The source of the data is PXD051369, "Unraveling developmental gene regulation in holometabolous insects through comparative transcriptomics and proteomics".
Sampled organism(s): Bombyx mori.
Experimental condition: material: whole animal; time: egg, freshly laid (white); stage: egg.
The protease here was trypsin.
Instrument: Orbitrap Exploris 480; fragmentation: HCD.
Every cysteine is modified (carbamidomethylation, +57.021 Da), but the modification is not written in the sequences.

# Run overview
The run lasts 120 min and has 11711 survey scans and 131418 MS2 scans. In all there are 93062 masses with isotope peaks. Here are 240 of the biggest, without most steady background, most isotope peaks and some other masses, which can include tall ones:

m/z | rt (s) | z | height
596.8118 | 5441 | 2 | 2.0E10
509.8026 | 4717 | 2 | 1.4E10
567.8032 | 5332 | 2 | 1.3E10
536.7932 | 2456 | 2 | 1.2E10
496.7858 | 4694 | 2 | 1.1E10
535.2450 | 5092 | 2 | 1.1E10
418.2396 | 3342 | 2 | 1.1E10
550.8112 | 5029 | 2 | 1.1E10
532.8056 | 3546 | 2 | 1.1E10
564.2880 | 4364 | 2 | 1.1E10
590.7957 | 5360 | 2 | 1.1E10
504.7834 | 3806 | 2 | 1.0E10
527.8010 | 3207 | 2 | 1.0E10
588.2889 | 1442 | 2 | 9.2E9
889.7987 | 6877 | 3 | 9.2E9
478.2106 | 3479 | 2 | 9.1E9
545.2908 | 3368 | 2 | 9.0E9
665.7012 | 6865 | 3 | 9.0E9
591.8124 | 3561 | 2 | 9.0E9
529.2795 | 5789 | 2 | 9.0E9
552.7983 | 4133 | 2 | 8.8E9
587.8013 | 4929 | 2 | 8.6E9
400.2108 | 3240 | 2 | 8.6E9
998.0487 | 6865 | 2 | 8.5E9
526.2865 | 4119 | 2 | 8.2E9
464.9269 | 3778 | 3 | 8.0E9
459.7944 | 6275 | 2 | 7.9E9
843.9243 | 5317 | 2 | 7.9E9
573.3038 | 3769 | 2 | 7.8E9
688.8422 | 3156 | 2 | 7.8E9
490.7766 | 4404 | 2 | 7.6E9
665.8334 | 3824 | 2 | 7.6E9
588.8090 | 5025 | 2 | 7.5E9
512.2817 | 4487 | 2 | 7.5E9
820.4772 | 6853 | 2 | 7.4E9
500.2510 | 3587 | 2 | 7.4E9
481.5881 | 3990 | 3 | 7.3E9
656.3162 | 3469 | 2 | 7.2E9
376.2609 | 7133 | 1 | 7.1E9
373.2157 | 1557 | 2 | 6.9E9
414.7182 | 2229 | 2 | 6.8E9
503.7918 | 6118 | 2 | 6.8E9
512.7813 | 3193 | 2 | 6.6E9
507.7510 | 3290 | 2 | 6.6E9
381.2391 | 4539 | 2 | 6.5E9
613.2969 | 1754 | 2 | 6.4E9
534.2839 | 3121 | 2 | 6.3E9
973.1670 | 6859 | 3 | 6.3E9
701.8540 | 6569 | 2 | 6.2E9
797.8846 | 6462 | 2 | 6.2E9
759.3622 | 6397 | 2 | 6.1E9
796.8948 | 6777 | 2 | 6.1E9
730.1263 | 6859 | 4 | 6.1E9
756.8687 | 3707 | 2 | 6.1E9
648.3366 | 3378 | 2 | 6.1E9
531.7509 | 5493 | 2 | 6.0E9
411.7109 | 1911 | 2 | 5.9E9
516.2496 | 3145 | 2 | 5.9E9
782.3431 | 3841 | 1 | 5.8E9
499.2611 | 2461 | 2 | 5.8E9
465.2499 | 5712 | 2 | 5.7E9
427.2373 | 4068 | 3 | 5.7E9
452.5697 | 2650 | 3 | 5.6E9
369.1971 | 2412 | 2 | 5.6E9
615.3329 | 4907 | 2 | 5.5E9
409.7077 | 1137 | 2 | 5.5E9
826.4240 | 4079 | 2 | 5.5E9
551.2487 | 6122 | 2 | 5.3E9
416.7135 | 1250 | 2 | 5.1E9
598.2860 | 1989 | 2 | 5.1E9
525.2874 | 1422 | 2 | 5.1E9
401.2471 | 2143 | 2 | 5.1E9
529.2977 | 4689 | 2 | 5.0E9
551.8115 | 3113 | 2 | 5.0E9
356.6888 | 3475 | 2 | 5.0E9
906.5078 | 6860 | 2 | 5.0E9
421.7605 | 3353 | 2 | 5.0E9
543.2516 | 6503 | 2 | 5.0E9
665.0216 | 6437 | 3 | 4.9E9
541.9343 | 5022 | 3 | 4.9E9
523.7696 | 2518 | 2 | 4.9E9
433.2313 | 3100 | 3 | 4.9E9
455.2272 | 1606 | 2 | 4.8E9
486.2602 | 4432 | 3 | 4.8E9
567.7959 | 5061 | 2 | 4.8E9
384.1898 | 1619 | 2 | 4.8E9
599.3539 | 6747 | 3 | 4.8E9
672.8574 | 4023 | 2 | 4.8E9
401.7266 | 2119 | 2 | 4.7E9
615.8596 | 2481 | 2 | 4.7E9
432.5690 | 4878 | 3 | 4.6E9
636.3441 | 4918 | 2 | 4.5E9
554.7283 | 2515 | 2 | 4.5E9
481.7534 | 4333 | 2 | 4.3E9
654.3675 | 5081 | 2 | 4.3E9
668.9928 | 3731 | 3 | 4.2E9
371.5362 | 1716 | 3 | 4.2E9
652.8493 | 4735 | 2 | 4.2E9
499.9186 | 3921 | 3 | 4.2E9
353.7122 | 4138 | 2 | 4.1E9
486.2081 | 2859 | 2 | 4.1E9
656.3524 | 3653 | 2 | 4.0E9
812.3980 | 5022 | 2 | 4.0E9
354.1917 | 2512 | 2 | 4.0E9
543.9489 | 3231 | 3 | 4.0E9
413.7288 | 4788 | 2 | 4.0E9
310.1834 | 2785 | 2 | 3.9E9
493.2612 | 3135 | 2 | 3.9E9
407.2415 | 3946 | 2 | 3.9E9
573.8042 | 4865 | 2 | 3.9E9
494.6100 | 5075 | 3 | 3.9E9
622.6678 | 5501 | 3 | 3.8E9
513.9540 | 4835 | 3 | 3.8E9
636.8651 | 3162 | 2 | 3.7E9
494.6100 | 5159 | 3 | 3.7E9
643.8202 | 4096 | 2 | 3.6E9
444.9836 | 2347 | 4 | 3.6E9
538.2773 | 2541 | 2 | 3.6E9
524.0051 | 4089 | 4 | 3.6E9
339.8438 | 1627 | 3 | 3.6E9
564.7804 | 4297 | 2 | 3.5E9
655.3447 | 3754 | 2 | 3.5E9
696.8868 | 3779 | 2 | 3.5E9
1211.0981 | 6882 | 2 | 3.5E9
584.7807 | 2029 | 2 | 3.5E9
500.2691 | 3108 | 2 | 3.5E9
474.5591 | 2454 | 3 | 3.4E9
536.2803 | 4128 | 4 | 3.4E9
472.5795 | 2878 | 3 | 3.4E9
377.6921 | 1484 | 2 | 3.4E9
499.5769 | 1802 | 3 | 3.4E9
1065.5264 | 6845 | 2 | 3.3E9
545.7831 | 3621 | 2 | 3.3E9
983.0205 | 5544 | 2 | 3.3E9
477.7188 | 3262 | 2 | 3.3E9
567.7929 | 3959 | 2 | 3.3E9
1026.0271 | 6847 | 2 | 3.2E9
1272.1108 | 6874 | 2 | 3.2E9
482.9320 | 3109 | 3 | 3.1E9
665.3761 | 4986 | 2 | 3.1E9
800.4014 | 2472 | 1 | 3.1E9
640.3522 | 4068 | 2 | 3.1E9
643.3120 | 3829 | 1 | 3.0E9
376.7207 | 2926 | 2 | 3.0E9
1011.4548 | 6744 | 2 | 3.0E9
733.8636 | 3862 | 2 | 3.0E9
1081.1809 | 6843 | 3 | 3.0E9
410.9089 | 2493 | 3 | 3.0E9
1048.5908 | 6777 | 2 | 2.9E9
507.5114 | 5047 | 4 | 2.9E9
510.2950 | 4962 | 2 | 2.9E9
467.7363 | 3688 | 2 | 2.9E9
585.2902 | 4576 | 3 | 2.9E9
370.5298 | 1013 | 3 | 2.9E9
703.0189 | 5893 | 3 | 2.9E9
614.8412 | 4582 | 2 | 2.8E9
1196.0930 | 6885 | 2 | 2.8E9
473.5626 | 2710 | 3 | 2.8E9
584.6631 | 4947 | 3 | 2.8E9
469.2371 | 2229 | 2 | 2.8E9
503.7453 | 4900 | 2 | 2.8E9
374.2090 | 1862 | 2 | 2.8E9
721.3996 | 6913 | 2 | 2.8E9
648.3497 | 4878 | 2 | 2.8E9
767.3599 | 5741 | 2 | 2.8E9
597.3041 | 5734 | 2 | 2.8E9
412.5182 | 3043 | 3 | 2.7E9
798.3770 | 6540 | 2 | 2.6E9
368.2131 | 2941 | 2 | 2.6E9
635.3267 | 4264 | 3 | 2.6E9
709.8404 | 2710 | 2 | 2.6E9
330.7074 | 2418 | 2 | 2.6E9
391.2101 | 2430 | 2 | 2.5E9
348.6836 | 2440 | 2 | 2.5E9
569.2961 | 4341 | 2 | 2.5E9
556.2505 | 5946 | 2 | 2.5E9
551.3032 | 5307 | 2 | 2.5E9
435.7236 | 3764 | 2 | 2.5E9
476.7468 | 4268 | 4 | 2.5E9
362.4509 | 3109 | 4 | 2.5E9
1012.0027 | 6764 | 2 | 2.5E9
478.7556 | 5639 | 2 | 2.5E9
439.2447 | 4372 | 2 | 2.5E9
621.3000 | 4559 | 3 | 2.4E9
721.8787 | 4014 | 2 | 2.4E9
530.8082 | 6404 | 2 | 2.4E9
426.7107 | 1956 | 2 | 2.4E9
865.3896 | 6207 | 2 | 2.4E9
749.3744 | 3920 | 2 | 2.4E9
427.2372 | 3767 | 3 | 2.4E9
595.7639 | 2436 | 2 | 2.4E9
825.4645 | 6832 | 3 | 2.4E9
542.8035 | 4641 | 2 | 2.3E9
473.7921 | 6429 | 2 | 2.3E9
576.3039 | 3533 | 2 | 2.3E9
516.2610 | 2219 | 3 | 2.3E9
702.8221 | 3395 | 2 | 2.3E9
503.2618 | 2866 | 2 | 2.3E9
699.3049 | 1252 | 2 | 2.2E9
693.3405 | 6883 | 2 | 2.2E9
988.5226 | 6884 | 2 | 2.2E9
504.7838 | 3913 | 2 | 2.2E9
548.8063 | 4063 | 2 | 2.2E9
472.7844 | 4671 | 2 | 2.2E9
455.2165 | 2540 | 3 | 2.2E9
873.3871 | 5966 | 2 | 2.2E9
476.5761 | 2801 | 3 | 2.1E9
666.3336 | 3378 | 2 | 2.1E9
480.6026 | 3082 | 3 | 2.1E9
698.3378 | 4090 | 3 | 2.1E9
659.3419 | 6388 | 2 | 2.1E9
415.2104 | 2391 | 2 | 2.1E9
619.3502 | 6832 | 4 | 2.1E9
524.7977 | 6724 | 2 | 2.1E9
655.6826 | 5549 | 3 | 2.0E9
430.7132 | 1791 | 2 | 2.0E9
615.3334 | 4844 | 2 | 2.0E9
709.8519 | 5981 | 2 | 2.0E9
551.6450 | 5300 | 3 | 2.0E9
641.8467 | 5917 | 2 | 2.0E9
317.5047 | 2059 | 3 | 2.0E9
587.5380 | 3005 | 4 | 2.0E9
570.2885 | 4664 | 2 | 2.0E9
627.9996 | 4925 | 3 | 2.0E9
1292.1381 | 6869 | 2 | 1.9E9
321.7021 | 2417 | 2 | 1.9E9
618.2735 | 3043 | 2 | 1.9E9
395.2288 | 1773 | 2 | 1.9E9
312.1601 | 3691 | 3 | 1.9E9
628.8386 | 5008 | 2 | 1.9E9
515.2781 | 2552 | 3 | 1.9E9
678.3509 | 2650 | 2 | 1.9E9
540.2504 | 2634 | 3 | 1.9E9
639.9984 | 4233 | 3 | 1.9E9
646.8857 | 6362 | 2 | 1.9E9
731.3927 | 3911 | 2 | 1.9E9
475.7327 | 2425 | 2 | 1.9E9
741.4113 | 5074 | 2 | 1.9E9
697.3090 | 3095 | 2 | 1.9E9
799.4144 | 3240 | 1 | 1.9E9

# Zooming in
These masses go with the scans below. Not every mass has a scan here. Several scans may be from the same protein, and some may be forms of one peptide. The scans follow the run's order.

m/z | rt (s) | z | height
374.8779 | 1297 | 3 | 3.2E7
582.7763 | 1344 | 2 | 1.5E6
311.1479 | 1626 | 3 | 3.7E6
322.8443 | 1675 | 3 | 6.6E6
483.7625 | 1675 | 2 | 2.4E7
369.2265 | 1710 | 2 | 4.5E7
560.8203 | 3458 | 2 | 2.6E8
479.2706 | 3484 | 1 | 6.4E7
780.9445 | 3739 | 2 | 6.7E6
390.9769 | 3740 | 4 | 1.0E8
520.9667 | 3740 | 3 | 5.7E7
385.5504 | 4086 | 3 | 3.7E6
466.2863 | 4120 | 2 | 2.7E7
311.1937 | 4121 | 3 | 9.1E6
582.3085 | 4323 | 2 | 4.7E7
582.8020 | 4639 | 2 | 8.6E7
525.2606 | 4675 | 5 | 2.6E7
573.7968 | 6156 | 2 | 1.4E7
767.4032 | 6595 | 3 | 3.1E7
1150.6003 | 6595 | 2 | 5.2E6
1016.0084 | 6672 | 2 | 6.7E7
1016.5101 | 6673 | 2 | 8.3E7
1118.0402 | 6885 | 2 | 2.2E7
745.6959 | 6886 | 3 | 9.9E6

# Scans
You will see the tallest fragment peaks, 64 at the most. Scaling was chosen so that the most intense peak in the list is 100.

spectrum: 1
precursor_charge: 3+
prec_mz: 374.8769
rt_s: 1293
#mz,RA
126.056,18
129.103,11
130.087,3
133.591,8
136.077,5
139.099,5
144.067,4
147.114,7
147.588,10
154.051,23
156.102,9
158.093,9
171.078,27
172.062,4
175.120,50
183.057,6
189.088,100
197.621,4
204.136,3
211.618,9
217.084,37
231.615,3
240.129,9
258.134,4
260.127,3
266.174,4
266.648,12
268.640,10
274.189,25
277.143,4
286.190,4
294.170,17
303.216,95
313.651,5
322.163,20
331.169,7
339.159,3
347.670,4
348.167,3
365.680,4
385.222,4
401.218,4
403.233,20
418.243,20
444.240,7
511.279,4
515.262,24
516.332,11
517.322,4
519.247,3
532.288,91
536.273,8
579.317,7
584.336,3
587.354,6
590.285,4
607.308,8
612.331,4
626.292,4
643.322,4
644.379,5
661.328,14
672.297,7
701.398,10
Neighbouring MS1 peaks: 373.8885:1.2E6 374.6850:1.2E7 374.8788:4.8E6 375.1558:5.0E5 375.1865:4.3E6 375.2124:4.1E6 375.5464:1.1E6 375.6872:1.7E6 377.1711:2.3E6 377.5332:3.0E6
Matches:
* RHQGGALEVR, 99%
Source protein: Ecdysteroid 22-phosphate (eck, Q0PCR8)
What each peak is:
147.588: b2++
158.093: y1-NH3+
175.120: y1+
211.618: b3++
231.615: b4-NH3++
240.129: b4++
260.127: b5-NH3++
266.174: a2+
268.640: b5++
274.189: y2+
277.143: b2-NH3+
294.170: b2+
385.222: y3-H2O+
403.233: y3+
519.247: b5-NH3+
536.273: b5+
579.317: a6+
587.354: y5+
590.285: b6-NH3+
607.308: b6+
644.379: y6+
701.398: y7+

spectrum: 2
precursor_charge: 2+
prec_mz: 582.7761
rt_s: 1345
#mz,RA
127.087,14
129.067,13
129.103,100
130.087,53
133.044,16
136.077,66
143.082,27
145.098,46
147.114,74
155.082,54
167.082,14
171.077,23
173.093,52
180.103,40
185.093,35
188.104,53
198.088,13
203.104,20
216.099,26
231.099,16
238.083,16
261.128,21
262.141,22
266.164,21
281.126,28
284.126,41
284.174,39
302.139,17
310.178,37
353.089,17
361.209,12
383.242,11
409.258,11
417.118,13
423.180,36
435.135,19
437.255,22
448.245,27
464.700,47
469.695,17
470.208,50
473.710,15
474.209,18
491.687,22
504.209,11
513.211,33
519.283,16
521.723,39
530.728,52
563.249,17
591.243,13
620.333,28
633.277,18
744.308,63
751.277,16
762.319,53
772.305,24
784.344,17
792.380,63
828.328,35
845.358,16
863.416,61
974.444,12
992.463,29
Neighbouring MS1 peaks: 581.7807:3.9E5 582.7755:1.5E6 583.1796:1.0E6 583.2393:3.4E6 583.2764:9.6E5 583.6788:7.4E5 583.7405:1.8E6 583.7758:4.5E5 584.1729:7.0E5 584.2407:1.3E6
Matches:
* ATEAGDTASVDK, 99%
Source protein: Flap endonuclease 1 (101741812, A0A8R1WKR6)
What each peak is:
129.103: y1-H2O+
130.087: y1-NH3+
145.098: a2+
147.114: y1+
155.082: b2-H2O+
173.093: b2+
262.141: y2+
284.126: b3-H2O+
302.139: b3+
361.209: y3+
448.245: y4+
519.283: y5+
620.333: y6+
792.380: y8+
863.416: y9+
974.444: y10-H2O+
992.463: y10+

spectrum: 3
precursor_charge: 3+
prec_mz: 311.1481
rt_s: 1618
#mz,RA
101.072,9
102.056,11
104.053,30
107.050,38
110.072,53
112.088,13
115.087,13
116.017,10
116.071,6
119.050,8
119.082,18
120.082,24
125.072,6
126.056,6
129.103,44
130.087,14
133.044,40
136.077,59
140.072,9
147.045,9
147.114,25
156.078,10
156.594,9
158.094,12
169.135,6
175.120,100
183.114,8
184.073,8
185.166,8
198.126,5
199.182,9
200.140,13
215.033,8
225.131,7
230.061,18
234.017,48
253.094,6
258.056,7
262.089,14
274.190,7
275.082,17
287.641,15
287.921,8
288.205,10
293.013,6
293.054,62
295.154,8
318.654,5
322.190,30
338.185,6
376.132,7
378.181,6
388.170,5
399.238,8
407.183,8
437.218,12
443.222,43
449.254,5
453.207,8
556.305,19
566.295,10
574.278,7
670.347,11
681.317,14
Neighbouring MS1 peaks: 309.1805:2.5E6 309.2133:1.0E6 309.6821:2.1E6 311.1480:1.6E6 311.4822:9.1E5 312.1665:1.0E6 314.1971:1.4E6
Matches:
* TCNLMHR, 99%
Source protein: Ecdysteroid 22-phosphate (eck, Q0PCR8)
What each peak is:
104.053: M immonium
110.072: H immonium
112.088: R-NH3 immonium
133.044: C(cam) immonium
156.594: y2++
158.094: y1-NH3+
175.120: y1+
262.089: b2+
295.154: y2-NH3+
376.132: b3+
388.170: CNL internal
407.183: y6-NH3++
443.222: y3+
556.305: y4+
670.347: y5+

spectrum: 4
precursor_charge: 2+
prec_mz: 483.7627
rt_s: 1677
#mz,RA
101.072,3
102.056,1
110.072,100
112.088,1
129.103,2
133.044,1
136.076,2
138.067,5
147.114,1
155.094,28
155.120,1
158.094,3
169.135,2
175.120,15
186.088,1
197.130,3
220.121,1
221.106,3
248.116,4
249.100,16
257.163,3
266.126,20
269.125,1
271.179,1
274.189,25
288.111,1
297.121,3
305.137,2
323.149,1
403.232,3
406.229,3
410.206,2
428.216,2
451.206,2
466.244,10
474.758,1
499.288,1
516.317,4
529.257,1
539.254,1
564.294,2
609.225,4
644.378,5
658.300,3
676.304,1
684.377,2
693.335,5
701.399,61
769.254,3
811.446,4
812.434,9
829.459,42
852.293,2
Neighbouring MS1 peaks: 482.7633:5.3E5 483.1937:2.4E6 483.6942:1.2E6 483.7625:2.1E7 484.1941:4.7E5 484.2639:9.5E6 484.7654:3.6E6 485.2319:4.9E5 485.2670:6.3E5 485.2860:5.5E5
Compared with scan 1, the neutral mass is about 156.10 Da lighter. Shared peaks include scan 1's y1+, y2+, y3+, y6+ and y7+. Shifted by that mass: that scan's b6+ to 451.206 (b5+ here).
Matches:
* HQGGALEVR, 99%
Source protein: Ecdysteroid 22-phosphate (eck, Q0PCR8)
What each peak is:
101.072: Q immonium
102.056: E immonium
110.072: H immonium
112.088: R-NH3 immonium
158.094: y1-NH3+
175.120: y1+
186.088: QG internal
248.116: b2-H2O+
249.100: b2-NH3+
257.163: y2-NH3+
266.126: b2+
274.189: y2+
305.137: b3-H2O+
323.149: b3+
403.232: y3+
406.229: y8-H2O++
451.206: b5+
474.758: p-H2O++
499.288: y4-NH3+
516.317: y4+
564.294: b6+
644.378: y6+
676.304: b7-NH3+
684.377: y7-NH3+
693.335: b7+
701.399: y7+
811.446: y8-H2O+
812.434: y8-NH3+
829.459: y8+

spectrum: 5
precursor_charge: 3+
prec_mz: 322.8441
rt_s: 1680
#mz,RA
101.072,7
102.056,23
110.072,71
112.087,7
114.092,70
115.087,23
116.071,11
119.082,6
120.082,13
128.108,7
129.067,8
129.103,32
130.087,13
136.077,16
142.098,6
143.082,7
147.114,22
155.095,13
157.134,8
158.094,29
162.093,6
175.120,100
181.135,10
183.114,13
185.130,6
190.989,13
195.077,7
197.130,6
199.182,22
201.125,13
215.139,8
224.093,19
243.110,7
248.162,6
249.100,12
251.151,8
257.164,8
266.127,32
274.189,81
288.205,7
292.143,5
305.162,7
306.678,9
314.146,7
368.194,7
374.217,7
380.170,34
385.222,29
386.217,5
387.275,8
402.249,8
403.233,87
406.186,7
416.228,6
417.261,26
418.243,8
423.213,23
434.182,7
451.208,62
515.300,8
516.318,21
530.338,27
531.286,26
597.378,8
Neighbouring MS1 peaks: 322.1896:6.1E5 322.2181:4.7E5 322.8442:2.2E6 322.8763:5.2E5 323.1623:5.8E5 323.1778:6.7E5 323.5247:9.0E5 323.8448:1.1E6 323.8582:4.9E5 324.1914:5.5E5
The same neutral mass as scan 4, in a different charge state and at about the same time. Shared peaks include scan 4's b2+, b5+, y1+, y2+, y3+ and y4+.
Matches:
* HQGGALEVR, 99%
Source protein: Ecdysteroid 22-phosphate (eck, Q0PCR8)
What each peak is:
101.072: Q immonium
102.056: E immonium
110.072: H immonium
112.087: R-NH3 immonium
129.067: GA internal
157.134: AL-CO internal
158.094: y1-NH3+
175.120: y1+
185.130: AL internal
243.110: QGG internal
249.100: b2-NH3+
257.164: y2-NH3+
266.127: b2+
274.189: y2+
314.146: QGGA internal
380.170: b4+
385.222: y3-H2O+
403.233: y3+
423.213: a5+
434.182: b5-NH3+
451.208: b5+
516.318: y4+

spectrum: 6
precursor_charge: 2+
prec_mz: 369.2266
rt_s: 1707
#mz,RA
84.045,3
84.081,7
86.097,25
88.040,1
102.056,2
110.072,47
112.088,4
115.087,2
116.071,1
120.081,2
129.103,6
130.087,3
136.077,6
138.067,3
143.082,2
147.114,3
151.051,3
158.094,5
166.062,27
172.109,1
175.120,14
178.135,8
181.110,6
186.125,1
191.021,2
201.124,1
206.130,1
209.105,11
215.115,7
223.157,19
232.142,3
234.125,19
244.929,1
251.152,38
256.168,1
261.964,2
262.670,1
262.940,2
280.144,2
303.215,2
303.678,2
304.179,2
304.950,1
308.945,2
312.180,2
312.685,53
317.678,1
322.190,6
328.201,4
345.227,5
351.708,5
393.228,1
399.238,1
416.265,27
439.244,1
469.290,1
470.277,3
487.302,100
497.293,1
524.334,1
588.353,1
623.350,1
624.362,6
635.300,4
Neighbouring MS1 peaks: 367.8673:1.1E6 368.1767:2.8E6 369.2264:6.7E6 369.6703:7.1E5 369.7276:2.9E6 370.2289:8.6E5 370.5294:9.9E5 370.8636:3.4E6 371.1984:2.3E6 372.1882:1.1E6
Matches:
* LHAALGR, 95%
Source protein: Ecdysteroid 22-phosphate (eck, Q0PCR8)
What each peak is:
86.097: L/I immonium
110.072: H immonium
112.088: R-NH3 immonium
115.087: AA-CO internal
143.082: AA internal
158.094: y1-NH3+
175.120: y1+
181.110: HA-CO internal
209.105: HA internal
215.115: y2-NH3+
223.157: a2+
232.142: y2+
251.152: b2+
256.168: AAL internal
280.144: HAA internal
304.179: b3-H2O+
312.685: y6++
322.190: b3+
328.201: y3-NH3+
345.227: y3+
393.228: b4+
399.238: y4-NH3+
416.265: y4+
470.277: y5-NH3+
487.302: y5+
624.362: y6+

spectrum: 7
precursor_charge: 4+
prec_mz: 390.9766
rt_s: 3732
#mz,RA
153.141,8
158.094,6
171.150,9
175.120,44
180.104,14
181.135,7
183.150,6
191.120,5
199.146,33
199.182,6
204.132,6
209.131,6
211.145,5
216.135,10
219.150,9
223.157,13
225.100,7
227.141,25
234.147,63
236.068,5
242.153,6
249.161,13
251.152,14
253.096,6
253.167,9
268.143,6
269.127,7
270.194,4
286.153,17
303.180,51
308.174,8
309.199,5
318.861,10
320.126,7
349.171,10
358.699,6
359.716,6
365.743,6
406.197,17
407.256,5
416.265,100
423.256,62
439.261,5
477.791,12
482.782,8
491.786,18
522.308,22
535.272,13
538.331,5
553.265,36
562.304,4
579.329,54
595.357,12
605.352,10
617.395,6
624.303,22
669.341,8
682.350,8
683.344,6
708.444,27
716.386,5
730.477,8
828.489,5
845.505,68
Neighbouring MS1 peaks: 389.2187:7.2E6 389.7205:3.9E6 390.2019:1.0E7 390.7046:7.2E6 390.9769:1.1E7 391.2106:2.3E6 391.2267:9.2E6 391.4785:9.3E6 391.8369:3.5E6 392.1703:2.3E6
Matches:
* HLRPLLDHYLQR, 99%
Source protein: Ecdysteroid 22-phosphate (eck, Q0PCR8)
What each peak is:
158.094: y1-NH3+
175.120: y1+
183.150: PL-CO internal
204.132: b3++
211.145: PL internal
223.157: a2+
225.100: DH-CO internal
242.153: LQ internal
251.152: b2+
253.096: DH internal
270.194: LR internal
286.153: y2-NH3+
303.180: y2+
309.199: b5++
358.699: y5++
365.743: b6++
407.256: b3+
416.265: y3+
423.256: b7++
439.261: PLLD internal
482.782: b8-H2O++
491.786: b8++
562.304: y4-NH3+
579.329: y4+
617.395: b5+
716.386: y5+
730.477: b6+
845.505: b7+

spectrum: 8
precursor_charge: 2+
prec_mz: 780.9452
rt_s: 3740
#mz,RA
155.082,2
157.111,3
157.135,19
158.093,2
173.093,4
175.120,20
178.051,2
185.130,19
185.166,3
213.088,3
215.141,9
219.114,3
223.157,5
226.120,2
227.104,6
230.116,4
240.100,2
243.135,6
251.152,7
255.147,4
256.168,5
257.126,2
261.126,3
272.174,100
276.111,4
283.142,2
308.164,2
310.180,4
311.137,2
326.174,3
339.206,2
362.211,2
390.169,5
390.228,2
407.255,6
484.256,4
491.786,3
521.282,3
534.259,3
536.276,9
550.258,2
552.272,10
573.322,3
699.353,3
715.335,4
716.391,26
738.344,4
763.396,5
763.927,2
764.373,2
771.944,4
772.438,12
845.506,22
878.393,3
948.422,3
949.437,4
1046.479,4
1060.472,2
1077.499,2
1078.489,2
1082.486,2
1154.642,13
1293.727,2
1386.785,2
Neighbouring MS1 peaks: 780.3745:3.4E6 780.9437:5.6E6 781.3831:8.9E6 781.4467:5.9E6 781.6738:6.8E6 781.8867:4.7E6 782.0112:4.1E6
The same neutral mass as scan 7, in a different charge state and at about the same time. Shared peaks include scan 7's b2+, b3+, b7+, b8++, y1+ and y5+.
Matches:
* HLRPLLDHYLQR, 99%
Source protein: Ecdysteroid 22-phosphate (eck, Q0PCR8)
What each peak is:
157.111: y1-H2O+
158.093: y1-NH3+
175.120: y1+
223.157: a2+
251.152: b2+
390.228: b3-NH3+
407.255: b3+
491.786: b8++
573.322: b9++
716.391: y5+
771.944: p-H2O++
772.438: p-NH3++
845.506: b7+
1154.642: y9+
1293.727: y10-NH3+
1386.785: b11+

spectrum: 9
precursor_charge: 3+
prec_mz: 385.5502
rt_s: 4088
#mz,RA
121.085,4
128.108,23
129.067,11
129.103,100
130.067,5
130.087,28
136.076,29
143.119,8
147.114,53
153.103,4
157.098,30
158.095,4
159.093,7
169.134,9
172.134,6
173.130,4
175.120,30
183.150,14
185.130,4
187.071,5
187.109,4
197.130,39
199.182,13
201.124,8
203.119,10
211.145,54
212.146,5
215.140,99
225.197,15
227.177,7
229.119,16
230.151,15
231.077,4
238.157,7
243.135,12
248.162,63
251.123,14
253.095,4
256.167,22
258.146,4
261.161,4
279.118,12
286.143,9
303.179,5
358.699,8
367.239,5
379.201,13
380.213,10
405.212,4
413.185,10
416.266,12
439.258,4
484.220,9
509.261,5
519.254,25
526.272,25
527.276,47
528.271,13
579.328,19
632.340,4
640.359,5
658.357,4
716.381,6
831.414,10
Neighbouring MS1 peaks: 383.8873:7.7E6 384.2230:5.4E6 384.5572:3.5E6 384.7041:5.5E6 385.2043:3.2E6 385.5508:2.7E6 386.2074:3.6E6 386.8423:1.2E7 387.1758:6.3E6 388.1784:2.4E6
Compared with scan 8, the neutral mass is about 406.25 Da lighter. Recurring here: scan 8's y1+ and y5+. Moved by the same mass: that scan's b7+ to 439.258 (b4+ here).
Matches:
* PLLDHYLQR, 99%
Source protein: Ecdysteroid 22-phosphate (eck, Q0PCR8)
What each peak is:
136.076: Y immonium
158.095: y1-NH3+
175.120: y1+
183.150: a2+
211.145: b2+
212.146: b2+ 13C
303.179: y2+
358.699: y5++
416.266: y3+
439.258: b4+
579.328: y4+
716.381: y5+
831.414: y6+

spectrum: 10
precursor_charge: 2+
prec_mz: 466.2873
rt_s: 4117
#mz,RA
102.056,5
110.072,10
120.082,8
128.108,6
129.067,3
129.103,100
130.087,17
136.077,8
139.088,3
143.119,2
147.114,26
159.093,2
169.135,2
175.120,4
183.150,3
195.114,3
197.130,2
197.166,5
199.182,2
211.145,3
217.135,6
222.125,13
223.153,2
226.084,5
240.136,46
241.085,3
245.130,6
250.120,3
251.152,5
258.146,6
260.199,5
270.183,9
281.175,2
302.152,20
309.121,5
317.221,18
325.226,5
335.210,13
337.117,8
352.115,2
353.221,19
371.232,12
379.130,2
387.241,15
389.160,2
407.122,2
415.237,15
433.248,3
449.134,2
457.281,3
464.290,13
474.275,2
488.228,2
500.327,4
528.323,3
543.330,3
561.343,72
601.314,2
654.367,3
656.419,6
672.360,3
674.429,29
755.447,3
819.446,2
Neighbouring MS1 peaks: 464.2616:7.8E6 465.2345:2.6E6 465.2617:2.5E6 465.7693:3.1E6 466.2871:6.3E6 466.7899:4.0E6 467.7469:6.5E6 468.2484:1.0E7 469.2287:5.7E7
Matches:
* EKLPFGLK, 99%
Source protein: Ecdysteroid 22-phosphate (eck, Q0PCR8)
What each peak is:
102.056: a1+
120.082: F immonium
129.103: y1-H2O+
130.087: y1-NH3+
147.114: y1+
183.150: LP-CO internal
211.145: LP internal
217.135: PF-CO internal
240.136: b2-H2O+
245.130: PF internal
258.146: b2+
260.199: y2+
281.175: y5++
302.152: PFG internal
317.221: y3+
353.221: b3-H2O+
371.232: b3+
415.237: LPFG internal
457.281: p-H2O++
464.290: y4+
561.343: y5+
654.367: b6-H2O+
674.429: y6+

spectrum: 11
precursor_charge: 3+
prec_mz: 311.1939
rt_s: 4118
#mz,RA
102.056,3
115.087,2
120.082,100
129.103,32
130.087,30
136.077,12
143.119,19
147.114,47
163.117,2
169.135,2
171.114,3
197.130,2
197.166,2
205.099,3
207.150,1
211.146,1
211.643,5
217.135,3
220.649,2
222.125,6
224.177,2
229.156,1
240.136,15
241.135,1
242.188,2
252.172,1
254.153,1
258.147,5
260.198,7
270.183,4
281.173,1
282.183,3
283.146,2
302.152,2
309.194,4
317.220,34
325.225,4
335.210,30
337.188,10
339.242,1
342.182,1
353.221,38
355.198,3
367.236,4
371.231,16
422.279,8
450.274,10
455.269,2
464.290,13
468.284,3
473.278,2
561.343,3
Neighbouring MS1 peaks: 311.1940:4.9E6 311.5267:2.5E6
Same neutral mass as scan 10, at another charge and at about the same time. The peaks in common include scan 10's b2+, b3+, y1+, y2+, y3+, y4+, y5+ and y5++.
Matches:
* EKLPFGLK, 99%
Source protein: Ecdysteroid 22-phosphate (eck, Q0PCR8)
What each peak is:
102.056: a1+
120.082: F immonium
129.103: y1-H2O+
130.087: y1-NH3+
143.119: GL-CO internal
147.114: y1+
171.114: GL internal
205.099: FG internal
211.146: LP internal
240.136: b2-H2O+
242.188: y2-H2O+
258.147: b2+
260.198: y2+
281.173: y5++
302.152: PFG internal
317.220: y3+
339.242: KLP internal
353.221: b3-H2O+
371.231: b3+
450.274: b4-H2O+
464.290: y4+
468.284: b4+
561.343: y5+

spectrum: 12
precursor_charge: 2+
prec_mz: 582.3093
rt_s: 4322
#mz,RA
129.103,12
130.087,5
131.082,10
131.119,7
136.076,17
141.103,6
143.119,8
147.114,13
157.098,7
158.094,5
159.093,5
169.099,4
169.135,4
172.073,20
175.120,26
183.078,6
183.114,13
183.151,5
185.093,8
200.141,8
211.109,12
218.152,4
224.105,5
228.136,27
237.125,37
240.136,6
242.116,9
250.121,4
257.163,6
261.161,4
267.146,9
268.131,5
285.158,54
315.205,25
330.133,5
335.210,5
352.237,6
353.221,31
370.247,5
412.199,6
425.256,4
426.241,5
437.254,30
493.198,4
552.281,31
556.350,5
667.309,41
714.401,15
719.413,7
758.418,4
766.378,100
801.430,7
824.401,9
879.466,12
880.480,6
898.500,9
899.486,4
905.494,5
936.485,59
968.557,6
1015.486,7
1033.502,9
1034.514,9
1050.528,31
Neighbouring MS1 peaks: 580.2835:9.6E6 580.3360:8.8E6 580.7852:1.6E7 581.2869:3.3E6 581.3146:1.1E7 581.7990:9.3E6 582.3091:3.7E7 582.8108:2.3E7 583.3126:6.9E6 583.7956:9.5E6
Matches:
* INGIVDDYVR, 99%
Source protein: Ecdysteroid 22-phosphate (eck, Q0PCR8)
What each peak is:
136.076: Y immonium
158.094: y1-NH3+
172.073: NG internal
175.120: y1+
200.141: a2+
211.109: b2-NH3+
228.136: b2+
257.163: a3+
267.146: b3-H2O+
268.131: b3-NH3+
285.158: b3+
330.133: VDD internal
437.254: y3+
493.198: VDDY internal
552.281: y4+
667.309: y5+
766.378: y6+
879.466: y7+
936.485: y8+
1033.502: y9-NH3+
1034.514: y9-NH3+ 13C
1050.528: y9+

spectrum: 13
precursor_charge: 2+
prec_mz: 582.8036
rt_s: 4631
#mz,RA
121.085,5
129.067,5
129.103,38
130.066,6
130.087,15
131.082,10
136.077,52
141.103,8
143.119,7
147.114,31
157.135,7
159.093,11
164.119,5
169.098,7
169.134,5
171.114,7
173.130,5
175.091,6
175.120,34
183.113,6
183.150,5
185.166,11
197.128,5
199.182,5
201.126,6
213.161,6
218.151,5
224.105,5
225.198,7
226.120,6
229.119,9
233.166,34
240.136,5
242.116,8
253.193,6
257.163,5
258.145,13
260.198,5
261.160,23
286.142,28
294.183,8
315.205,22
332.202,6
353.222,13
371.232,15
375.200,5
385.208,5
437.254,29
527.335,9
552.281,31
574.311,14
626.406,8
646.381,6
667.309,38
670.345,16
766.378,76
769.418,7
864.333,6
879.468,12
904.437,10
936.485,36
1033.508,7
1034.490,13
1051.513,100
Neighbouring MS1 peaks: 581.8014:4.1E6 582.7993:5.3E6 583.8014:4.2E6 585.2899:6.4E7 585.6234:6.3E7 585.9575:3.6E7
Against scan 12, the neutral mass is about 0.99 Da heavier. Recurring here: scan 12's y1+, y3+, y4+, y5+, y6+, y7+ and y8+. Moved by the same mass: scan 12's b2+ to 229.119, b3+ to 286.142, y9+ to 1051.513.
Matches:
* IN(deam)GIVDDYVR, 99%
Source protein: Ecdysteroid 22-phosphate (eck, Q0PCR8)
What each peak is:
136.077: Y immonium
143.119: GI-CO internal
171.114: GI internal
175.120: y1+
185.166: IV-CO internal
201.126: a2+
213.161: IV internal
229.119: b2+
257.163: y2-NH3+
258.145: a3+
286.142: b3+
385.208: N(deam)GIV internal
437.254: y3+
552.281: y4+
667.309: y5+
766.378: y6+
879.468: y7+
936.485: y8+
1033.508: y9-H2O+
1034.490: y9-NH3+
1051.513: y9+

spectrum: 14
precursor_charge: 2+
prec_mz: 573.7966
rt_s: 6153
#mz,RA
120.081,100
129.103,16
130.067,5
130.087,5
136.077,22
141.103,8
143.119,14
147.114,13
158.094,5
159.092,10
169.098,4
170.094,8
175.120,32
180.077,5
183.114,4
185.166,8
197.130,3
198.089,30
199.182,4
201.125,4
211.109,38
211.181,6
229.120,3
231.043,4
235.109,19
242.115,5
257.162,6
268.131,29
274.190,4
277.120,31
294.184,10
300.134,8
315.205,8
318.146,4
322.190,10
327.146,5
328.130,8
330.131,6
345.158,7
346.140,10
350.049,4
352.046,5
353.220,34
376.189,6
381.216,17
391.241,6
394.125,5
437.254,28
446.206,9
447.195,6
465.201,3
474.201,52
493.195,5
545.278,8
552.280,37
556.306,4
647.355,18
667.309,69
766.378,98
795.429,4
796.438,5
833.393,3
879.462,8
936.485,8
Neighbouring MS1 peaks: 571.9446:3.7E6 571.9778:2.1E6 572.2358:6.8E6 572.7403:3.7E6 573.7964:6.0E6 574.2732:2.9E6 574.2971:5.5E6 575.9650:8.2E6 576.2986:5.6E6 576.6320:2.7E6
Against scan 12, the neutral mass is about 17.03 Da lighter. Recurring here: scan 12's y1+, y3+, y4+, y5+, y6+, y7+ and y8+. Shifted by that mass: that scan's b2+ to 211.109, b3+ to 268.131.
Matches:
* IN(-nh3)GIVDDYVR, 75%
Source protein: Ecdysteroid 22-phosphate (eck, Q0PCR8), if the peptide is right
What each peak is:
136.077: Y immonium
158.094: y1-NH3+
175.120: y1+
183.114: a2+
211.109: b2+
257.162: y2-NH3+
268.131: b3+
274.190: y2+
330.131: VDD internal
353.220: a4+
381.216: b4+
394.125: DDY internal
437.254: y3+
493.195: VDDY internal
552.280: y4+
667.309: y5+
766.378: y6+
879.462: y7+
936.485: y8+

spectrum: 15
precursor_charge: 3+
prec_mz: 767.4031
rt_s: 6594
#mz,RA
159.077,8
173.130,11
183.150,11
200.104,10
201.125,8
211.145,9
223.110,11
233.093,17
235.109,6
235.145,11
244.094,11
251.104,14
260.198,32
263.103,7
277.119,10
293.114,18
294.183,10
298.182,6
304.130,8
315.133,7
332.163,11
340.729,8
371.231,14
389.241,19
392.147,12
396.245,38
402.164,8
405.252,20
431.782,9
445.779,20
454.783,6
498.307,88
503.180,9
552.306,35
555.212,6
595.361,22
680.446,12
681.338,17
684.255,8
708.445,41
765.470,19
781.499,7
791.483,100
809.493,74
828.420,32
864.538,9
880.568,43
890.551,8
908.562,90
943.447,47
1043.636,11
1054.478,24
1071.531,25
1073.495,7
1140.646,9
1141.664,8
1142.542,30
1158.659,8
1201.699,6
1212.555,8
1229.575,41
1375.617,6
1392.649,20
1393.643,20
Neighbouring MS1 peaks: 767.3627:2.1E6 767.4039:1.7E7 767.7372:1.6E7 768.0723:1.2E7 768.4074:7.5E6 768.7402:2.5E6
Matches:
* LRLDPLTVYSAQDFEYELK, 99%
Source protein: Ecdysteroid 22-phosphate (eck, Q0PCR8)
What each peak is:
159.077: SA internal
173.130: TV-CO internal
183.150: PL-CO internal
200.104: AQ internal
201.125: TV internal
211.145: PL internal
223.110: YS-CO internal
233.093: YS-H2O internal
235.109: DF-CO internal
244.094: QD internal
251.104: YS internal
260.198: y2+
263.103: DF internal
277.119: FE internal
293.114: EY internal
298.182: b5++
315.133: AQD internal
371.231: y3-H2O+
389.241: y3+
392.147: DFE internal
396.245: b7-H2O++
402.164: SAQD internal
405.252: b7++
445.779: b8-H2O++
454.783: b8++
498.307: b4+
552.306: y4+
555.212: DFEY internal
595.361: b5+
680.446: a6+
708.445: b6+
781.499: a7+
791.483: b7-H2O+
809.493: b7+
828.420: y6+
880.568: a8+
890.551: b8-H2O+
908.562: b8+
943.447: y7+
1054.478: y8-NH3+
1140.646: b10-H2O+
1142.542: y9+
1158.659: b10+
1212.555: y10-NH3+
1229.575: y10+
1375.617: y11-NH3+
1392.649: y11+
1393.643: y11+ 13C

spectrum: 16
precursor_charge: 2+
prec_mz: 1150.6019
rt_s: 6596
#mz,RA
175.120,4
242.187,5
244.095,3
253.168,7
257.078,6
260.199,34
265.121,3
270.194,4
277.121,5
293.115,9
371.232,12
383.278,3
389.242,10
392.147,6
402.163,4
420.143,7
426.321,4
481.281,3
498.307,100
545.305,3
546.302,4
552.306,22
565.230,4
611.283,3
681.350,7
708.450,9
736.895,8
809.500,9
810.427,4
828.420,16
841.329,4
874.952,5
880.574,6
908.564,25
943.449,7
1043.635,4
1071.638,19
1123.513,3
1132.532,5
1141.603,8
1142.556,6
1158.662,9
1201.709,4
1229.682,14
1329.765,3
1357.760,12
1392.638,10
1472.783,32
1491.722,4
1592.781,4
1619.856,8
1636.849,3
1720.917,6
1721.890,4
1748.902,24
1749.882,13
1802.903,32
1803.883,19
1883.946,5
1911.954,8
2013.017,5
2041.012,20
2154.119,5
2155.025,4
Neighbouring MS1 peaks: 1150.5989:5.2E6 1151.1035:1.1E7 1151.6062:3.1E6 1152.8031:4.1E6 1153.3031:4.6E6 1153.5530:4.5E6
Same neutral mass as scan 15, in a different charge state and at about the same time. The peaks in common include scan 15's b10+, y2+, y3+, y4+, y6+, y7+, y9+ and y11+.
Matches:
* LRLDPLTVYSAQDFEYELK, 99%
Source protein: Ecdysteroid 22-phosphate (eck, Q0PCR8)
What each peak is:
242.187: y2-H2O+
244.095: QD internal
253.168: b2-NH3+
260.199: y2+
265.121: EY-CO internal
270.194: b2+
277.121: FE internal
293.115: EY internal
371.232: y3-H2O+
383.278: b3+
389.242: y3+
392.147: DFE internal
402.163: SAQD internal
481.281: b4-NH3+
498.307: b4+
552.306: y4+
681.350: y5+
708.450: b6+
736.895: b13++
809.500: b7+
810.427: b14++
828.420: y6+
874.952: b15++
908.564: b8+
943.449: y7+
1043.635: a9+
1071.638: b9+
1141.603: p-H2O++
1142.556: y9+
1158.662: b10+
1201.709: a11+
1229.682: b11+
1329.765: a12+
1357.760: b12+
1392.638: y11+
1472.783: b13+
1491.722: y12+
1619.856: b14+
1748.902: b15+
1802.903: y15+
1911.954: b16+
2013.017: y17-H2O+
2041.012: b17+

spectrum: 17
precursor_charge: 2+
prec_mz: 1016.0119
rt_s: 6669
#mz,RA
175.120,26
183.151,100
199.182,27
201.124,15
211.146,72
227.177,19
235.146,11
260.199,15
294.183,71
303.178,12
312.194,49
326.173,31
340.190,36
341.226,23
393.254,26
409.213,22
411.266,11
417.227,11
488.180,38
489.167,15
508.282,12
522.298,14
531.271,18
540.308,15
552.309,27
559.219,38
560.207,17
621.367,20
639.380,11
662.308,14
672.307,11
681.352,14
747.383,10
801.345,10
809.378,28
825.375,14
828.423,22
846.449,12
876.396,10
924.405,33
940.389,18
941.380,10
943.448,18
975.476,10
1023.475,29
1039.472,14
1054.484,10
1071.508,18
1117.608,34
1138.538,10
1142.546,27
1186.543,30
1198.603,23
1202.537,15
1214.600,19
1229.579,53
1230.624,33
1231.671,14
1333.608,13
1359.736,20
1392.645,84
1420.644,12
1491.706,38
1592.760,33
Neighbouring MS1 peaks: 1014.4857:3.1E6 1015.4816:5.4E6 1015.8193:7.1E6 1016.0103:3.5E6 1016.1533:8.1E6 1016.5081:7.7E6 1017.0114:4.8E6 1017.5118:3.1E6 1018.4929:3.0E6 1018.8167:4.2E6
Compared with scan 15, the neutral mass is about 269.18 Da lighter. Shared peaks include that scan's y2+, y4+, y6+, y7+, y9+, y10+ and y11+. Shifted by that mass: scan 15's b5+ to 326.173 (b3+ here), b7+ to 540.308 (b5+ here), b8+ to 639.380 (b6+ here).
Matches:
* LDPLTVYSAQDFEYELK, 99%
Source protein: Ecdysteroid 22-phosphate (eck, Q0PCR8)
What each peak is:
201.124: a2+
260.199: y2+
294.183: PLT-H2O internal
312.194: PLT internal
326.173: b3+
411.266: PLTV internal
522.298: b5-H2O+
540.308: b5+
552.309: y4+
621.367: b6-H2O+
639.380: b6+
681.352: y5+
828.423: y6+
943.448: y7+
1054.484: y8-NH3+
1071.508: y8+
1142.546: y9+
1229.579: y10+
1392.645: y11+
1491.706: y12+
1592.760: y13+

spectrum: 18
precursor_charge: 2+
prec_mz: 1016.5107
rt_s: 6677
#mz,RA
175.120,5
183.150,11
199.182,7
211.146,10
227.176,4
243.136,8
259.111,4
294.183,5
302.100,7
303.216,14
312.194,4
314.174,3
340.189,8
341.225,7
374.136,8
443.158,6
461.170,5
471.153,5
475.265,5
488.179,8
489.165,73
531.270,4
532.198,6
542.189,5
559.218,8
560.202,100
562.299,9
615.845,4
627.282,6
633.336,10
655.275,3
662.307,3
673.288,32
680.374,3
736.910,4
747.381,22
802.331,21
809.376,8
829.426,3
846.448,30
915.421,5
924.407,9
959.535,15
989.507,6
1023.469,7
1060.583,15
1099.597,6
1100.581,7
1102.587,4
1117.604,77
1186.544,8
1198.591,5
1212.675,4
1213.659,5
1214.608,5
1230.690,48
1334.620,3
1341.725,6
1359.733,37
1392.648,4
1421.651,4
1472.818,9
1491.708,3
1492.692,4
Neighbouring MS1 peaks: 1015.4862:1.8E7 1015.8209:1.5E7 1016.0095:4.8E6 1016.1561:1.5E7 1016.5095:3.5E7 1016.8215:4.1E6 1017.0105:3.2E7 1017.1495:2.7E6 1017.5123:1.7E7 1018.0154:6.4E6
Matches:
* LDPLTVYSAQDFEYELK selected as M+1, 55%
Source protein: Ecdysteroid 22-phosphate (eck, Q0PCR8), if the peptide is right
What each peak is:
1186.544: b11-NH3+
1392.648: y11+
1491.708: y12+

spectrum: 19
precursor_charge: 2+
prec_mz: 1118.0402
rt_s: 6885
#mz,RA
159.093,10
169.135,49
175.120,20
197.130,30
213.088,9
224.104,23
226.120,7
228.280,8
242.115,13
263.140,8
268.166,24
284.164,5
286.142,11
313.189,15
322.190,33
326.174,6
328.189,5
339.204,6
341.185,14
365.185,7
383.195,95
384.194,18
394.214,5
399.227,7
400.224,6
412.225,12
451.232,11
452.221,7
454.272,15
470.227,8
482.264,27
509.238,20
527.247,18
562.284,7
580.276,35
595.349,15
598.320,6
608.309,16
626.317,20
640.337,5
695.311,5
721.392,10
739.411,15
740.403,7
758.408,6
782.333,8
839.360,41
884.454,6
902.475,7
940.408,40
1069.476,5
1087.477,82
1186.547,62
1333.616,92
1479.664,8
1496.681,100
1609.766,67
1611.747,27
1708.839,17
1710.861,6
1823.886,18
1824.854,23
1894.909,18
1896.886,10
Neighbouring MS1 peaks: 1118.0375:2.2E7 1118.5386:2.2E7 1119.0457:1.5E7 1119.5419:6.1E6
Matches:
* GSPVADVLYFVFTGSDEEFR, 99%
Source protein: Ecdysteroid 22-phosphate (eck, Q0PCR8)
What each peak is:
169.135: PV-CO internal
175.120: y1+
197.130: PV internal
224.104: b3-H2O+
242.115: b3+
268.166: PVA internal
284.164: SPV internal
286.142: VAD internal
313.189: a4+
322.190: y2+
328.189: DVL internal
341.185: b4+
383.195: PVAD internal
394.214: b5-H2O+
399.227: ADVL internal
412.225: b5+
451.232: y3+
482.264: PVADV internal
509.238: b6-H2O+
527.247: b6+
580.276: y4+
595.349: PVADVL internal
608.309: b7-H2O+
626.317: b7+
695.311: y5+
721.392: b8-H2O+
739.411: b8+
782.333: y6+
839.360: y7+
884.454: b9-H2O+
902.475: b9+
940.408: y8+
1069.476: y9-H2O+
1087.477: y9+
1186.547: y10+
1333.616: y11+
1479.664: y12-NH3+
1496.681: y12+
1609.766: y13+
1708.839: y14+
1894.909: y16+

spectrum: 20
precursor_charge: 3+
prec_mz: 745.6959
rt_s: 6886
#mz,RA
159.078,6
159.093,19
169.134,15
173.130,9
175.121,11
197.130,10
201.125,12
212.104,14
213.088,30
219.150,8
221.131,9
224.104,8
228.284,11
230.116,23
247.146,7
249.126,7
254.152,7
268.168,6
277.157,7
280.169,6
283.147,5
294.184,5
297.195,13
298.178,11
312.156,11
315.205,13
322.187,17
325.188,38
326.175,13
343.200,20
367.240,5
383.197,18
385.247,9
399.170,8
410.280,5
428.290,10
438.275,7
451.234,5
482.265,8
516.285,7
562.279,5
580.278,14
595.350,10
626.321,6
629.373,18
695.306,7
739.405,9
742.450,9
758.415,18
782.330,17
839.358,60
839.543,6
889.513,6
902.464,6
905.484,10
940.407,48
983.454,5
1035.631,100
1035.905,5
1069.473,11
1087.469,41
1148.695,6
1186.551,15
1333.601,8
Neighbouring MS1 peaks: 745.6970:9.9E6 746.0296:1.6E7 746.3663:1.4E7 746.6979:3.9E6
Same neutral mass as scan 19, at another charge and at about the same time. Recurring here: scan 19's y4+, y5+, y6+, y7+, y8+, y9+, y10+ and y11+.
Matches:
* GSPVADVLYFVFTGSDEEFR, 99%
Source protein: Ecdysteroid 22-phosphate (eck, Q0PCR8)
What each peak is:
175.121: y1+
224.104: b3-H2O+
268.168: PVA internal
322.187: y2+
383.197: PVAD internal
451.234: y3+
482.265: PVADV internal
580.278: y4+
595.350: PVADVL internal
626.321: b7+
695.306: y5+
739.405: b8+
782.330: y6+
839.358: y7+
902.464: b9+
940.407: y8+
1069.473: y9-H2O+
1087.469: y9+
1186.551: y10+
1333.601: y11+

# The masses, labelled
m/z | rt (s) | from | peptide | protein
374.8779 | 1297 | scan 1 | RHQGGALEVR | eck
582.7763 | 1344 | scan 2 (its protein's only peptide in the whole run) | ATEAGDTASVDK | Flap endonuclease 1 (A0A8R1WKR6) (rests on one peptide)
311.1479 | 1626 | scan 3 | TCNLMHR | eck
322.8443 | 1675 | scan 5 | HQGGALEVR | eck
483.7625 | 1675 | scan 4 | HQGGALEVR | eck
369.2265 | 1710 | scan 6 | LHAALGR | eck
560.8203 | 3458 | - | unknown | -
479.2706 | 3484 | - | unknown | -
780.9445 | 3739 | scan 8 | HLRPLLDHYLQR | eck
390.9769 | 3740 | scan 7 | HLRPLLDHYLQR | eck
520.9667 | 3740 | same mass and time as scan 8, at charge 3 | HLRPLLDHYLQR | eck
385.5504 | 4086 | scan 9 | PLLDHYLQR | eck
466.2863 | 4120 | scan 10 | EKLPFGLK | eck
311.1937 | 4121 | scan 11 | EKLPFGLK | eck
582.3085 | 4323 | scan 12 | INGIVDDYVR | eck
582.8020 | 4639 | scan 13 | IN(deam)GIVDDYVR | eck
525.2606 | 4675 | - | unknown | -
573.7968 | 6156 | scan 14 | IN(-nh3)GIVDDYVR (uncertain) | eck, if the peptide is right
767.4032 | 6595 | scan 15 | LRLDPLTVYSAQDFEYELK | eck
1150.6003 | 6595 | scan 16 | LRLDPLTVYSAQDFEYELK | eck
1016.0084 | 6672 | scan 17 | LDPLTVYSAQDFEYELK | eck
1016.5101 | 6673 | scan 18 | LDPLTVYSAQDFEYELK selected as M+1 (uncertain) | eck, if the peptide is right
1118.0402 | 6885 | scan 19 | GSPVADVLYFVFTGSDEEFR | eck
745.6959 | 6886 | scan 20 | GSPVADVLYFVFTGSDEEFR | eck

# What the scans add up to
- Scans 1, 3, 4, 5, 6, 7, 8, 9, 10, 11, 12, 13, 15, 16, 17, 19 and 20: 11 peptides of Ecdysteroid 22-phosphate (eck, Q0PCR8). These scans cover residues 241-257, 267-286, 289-334 and 373-382 of its 386 residues. Scans 14 and 18 may belong here too.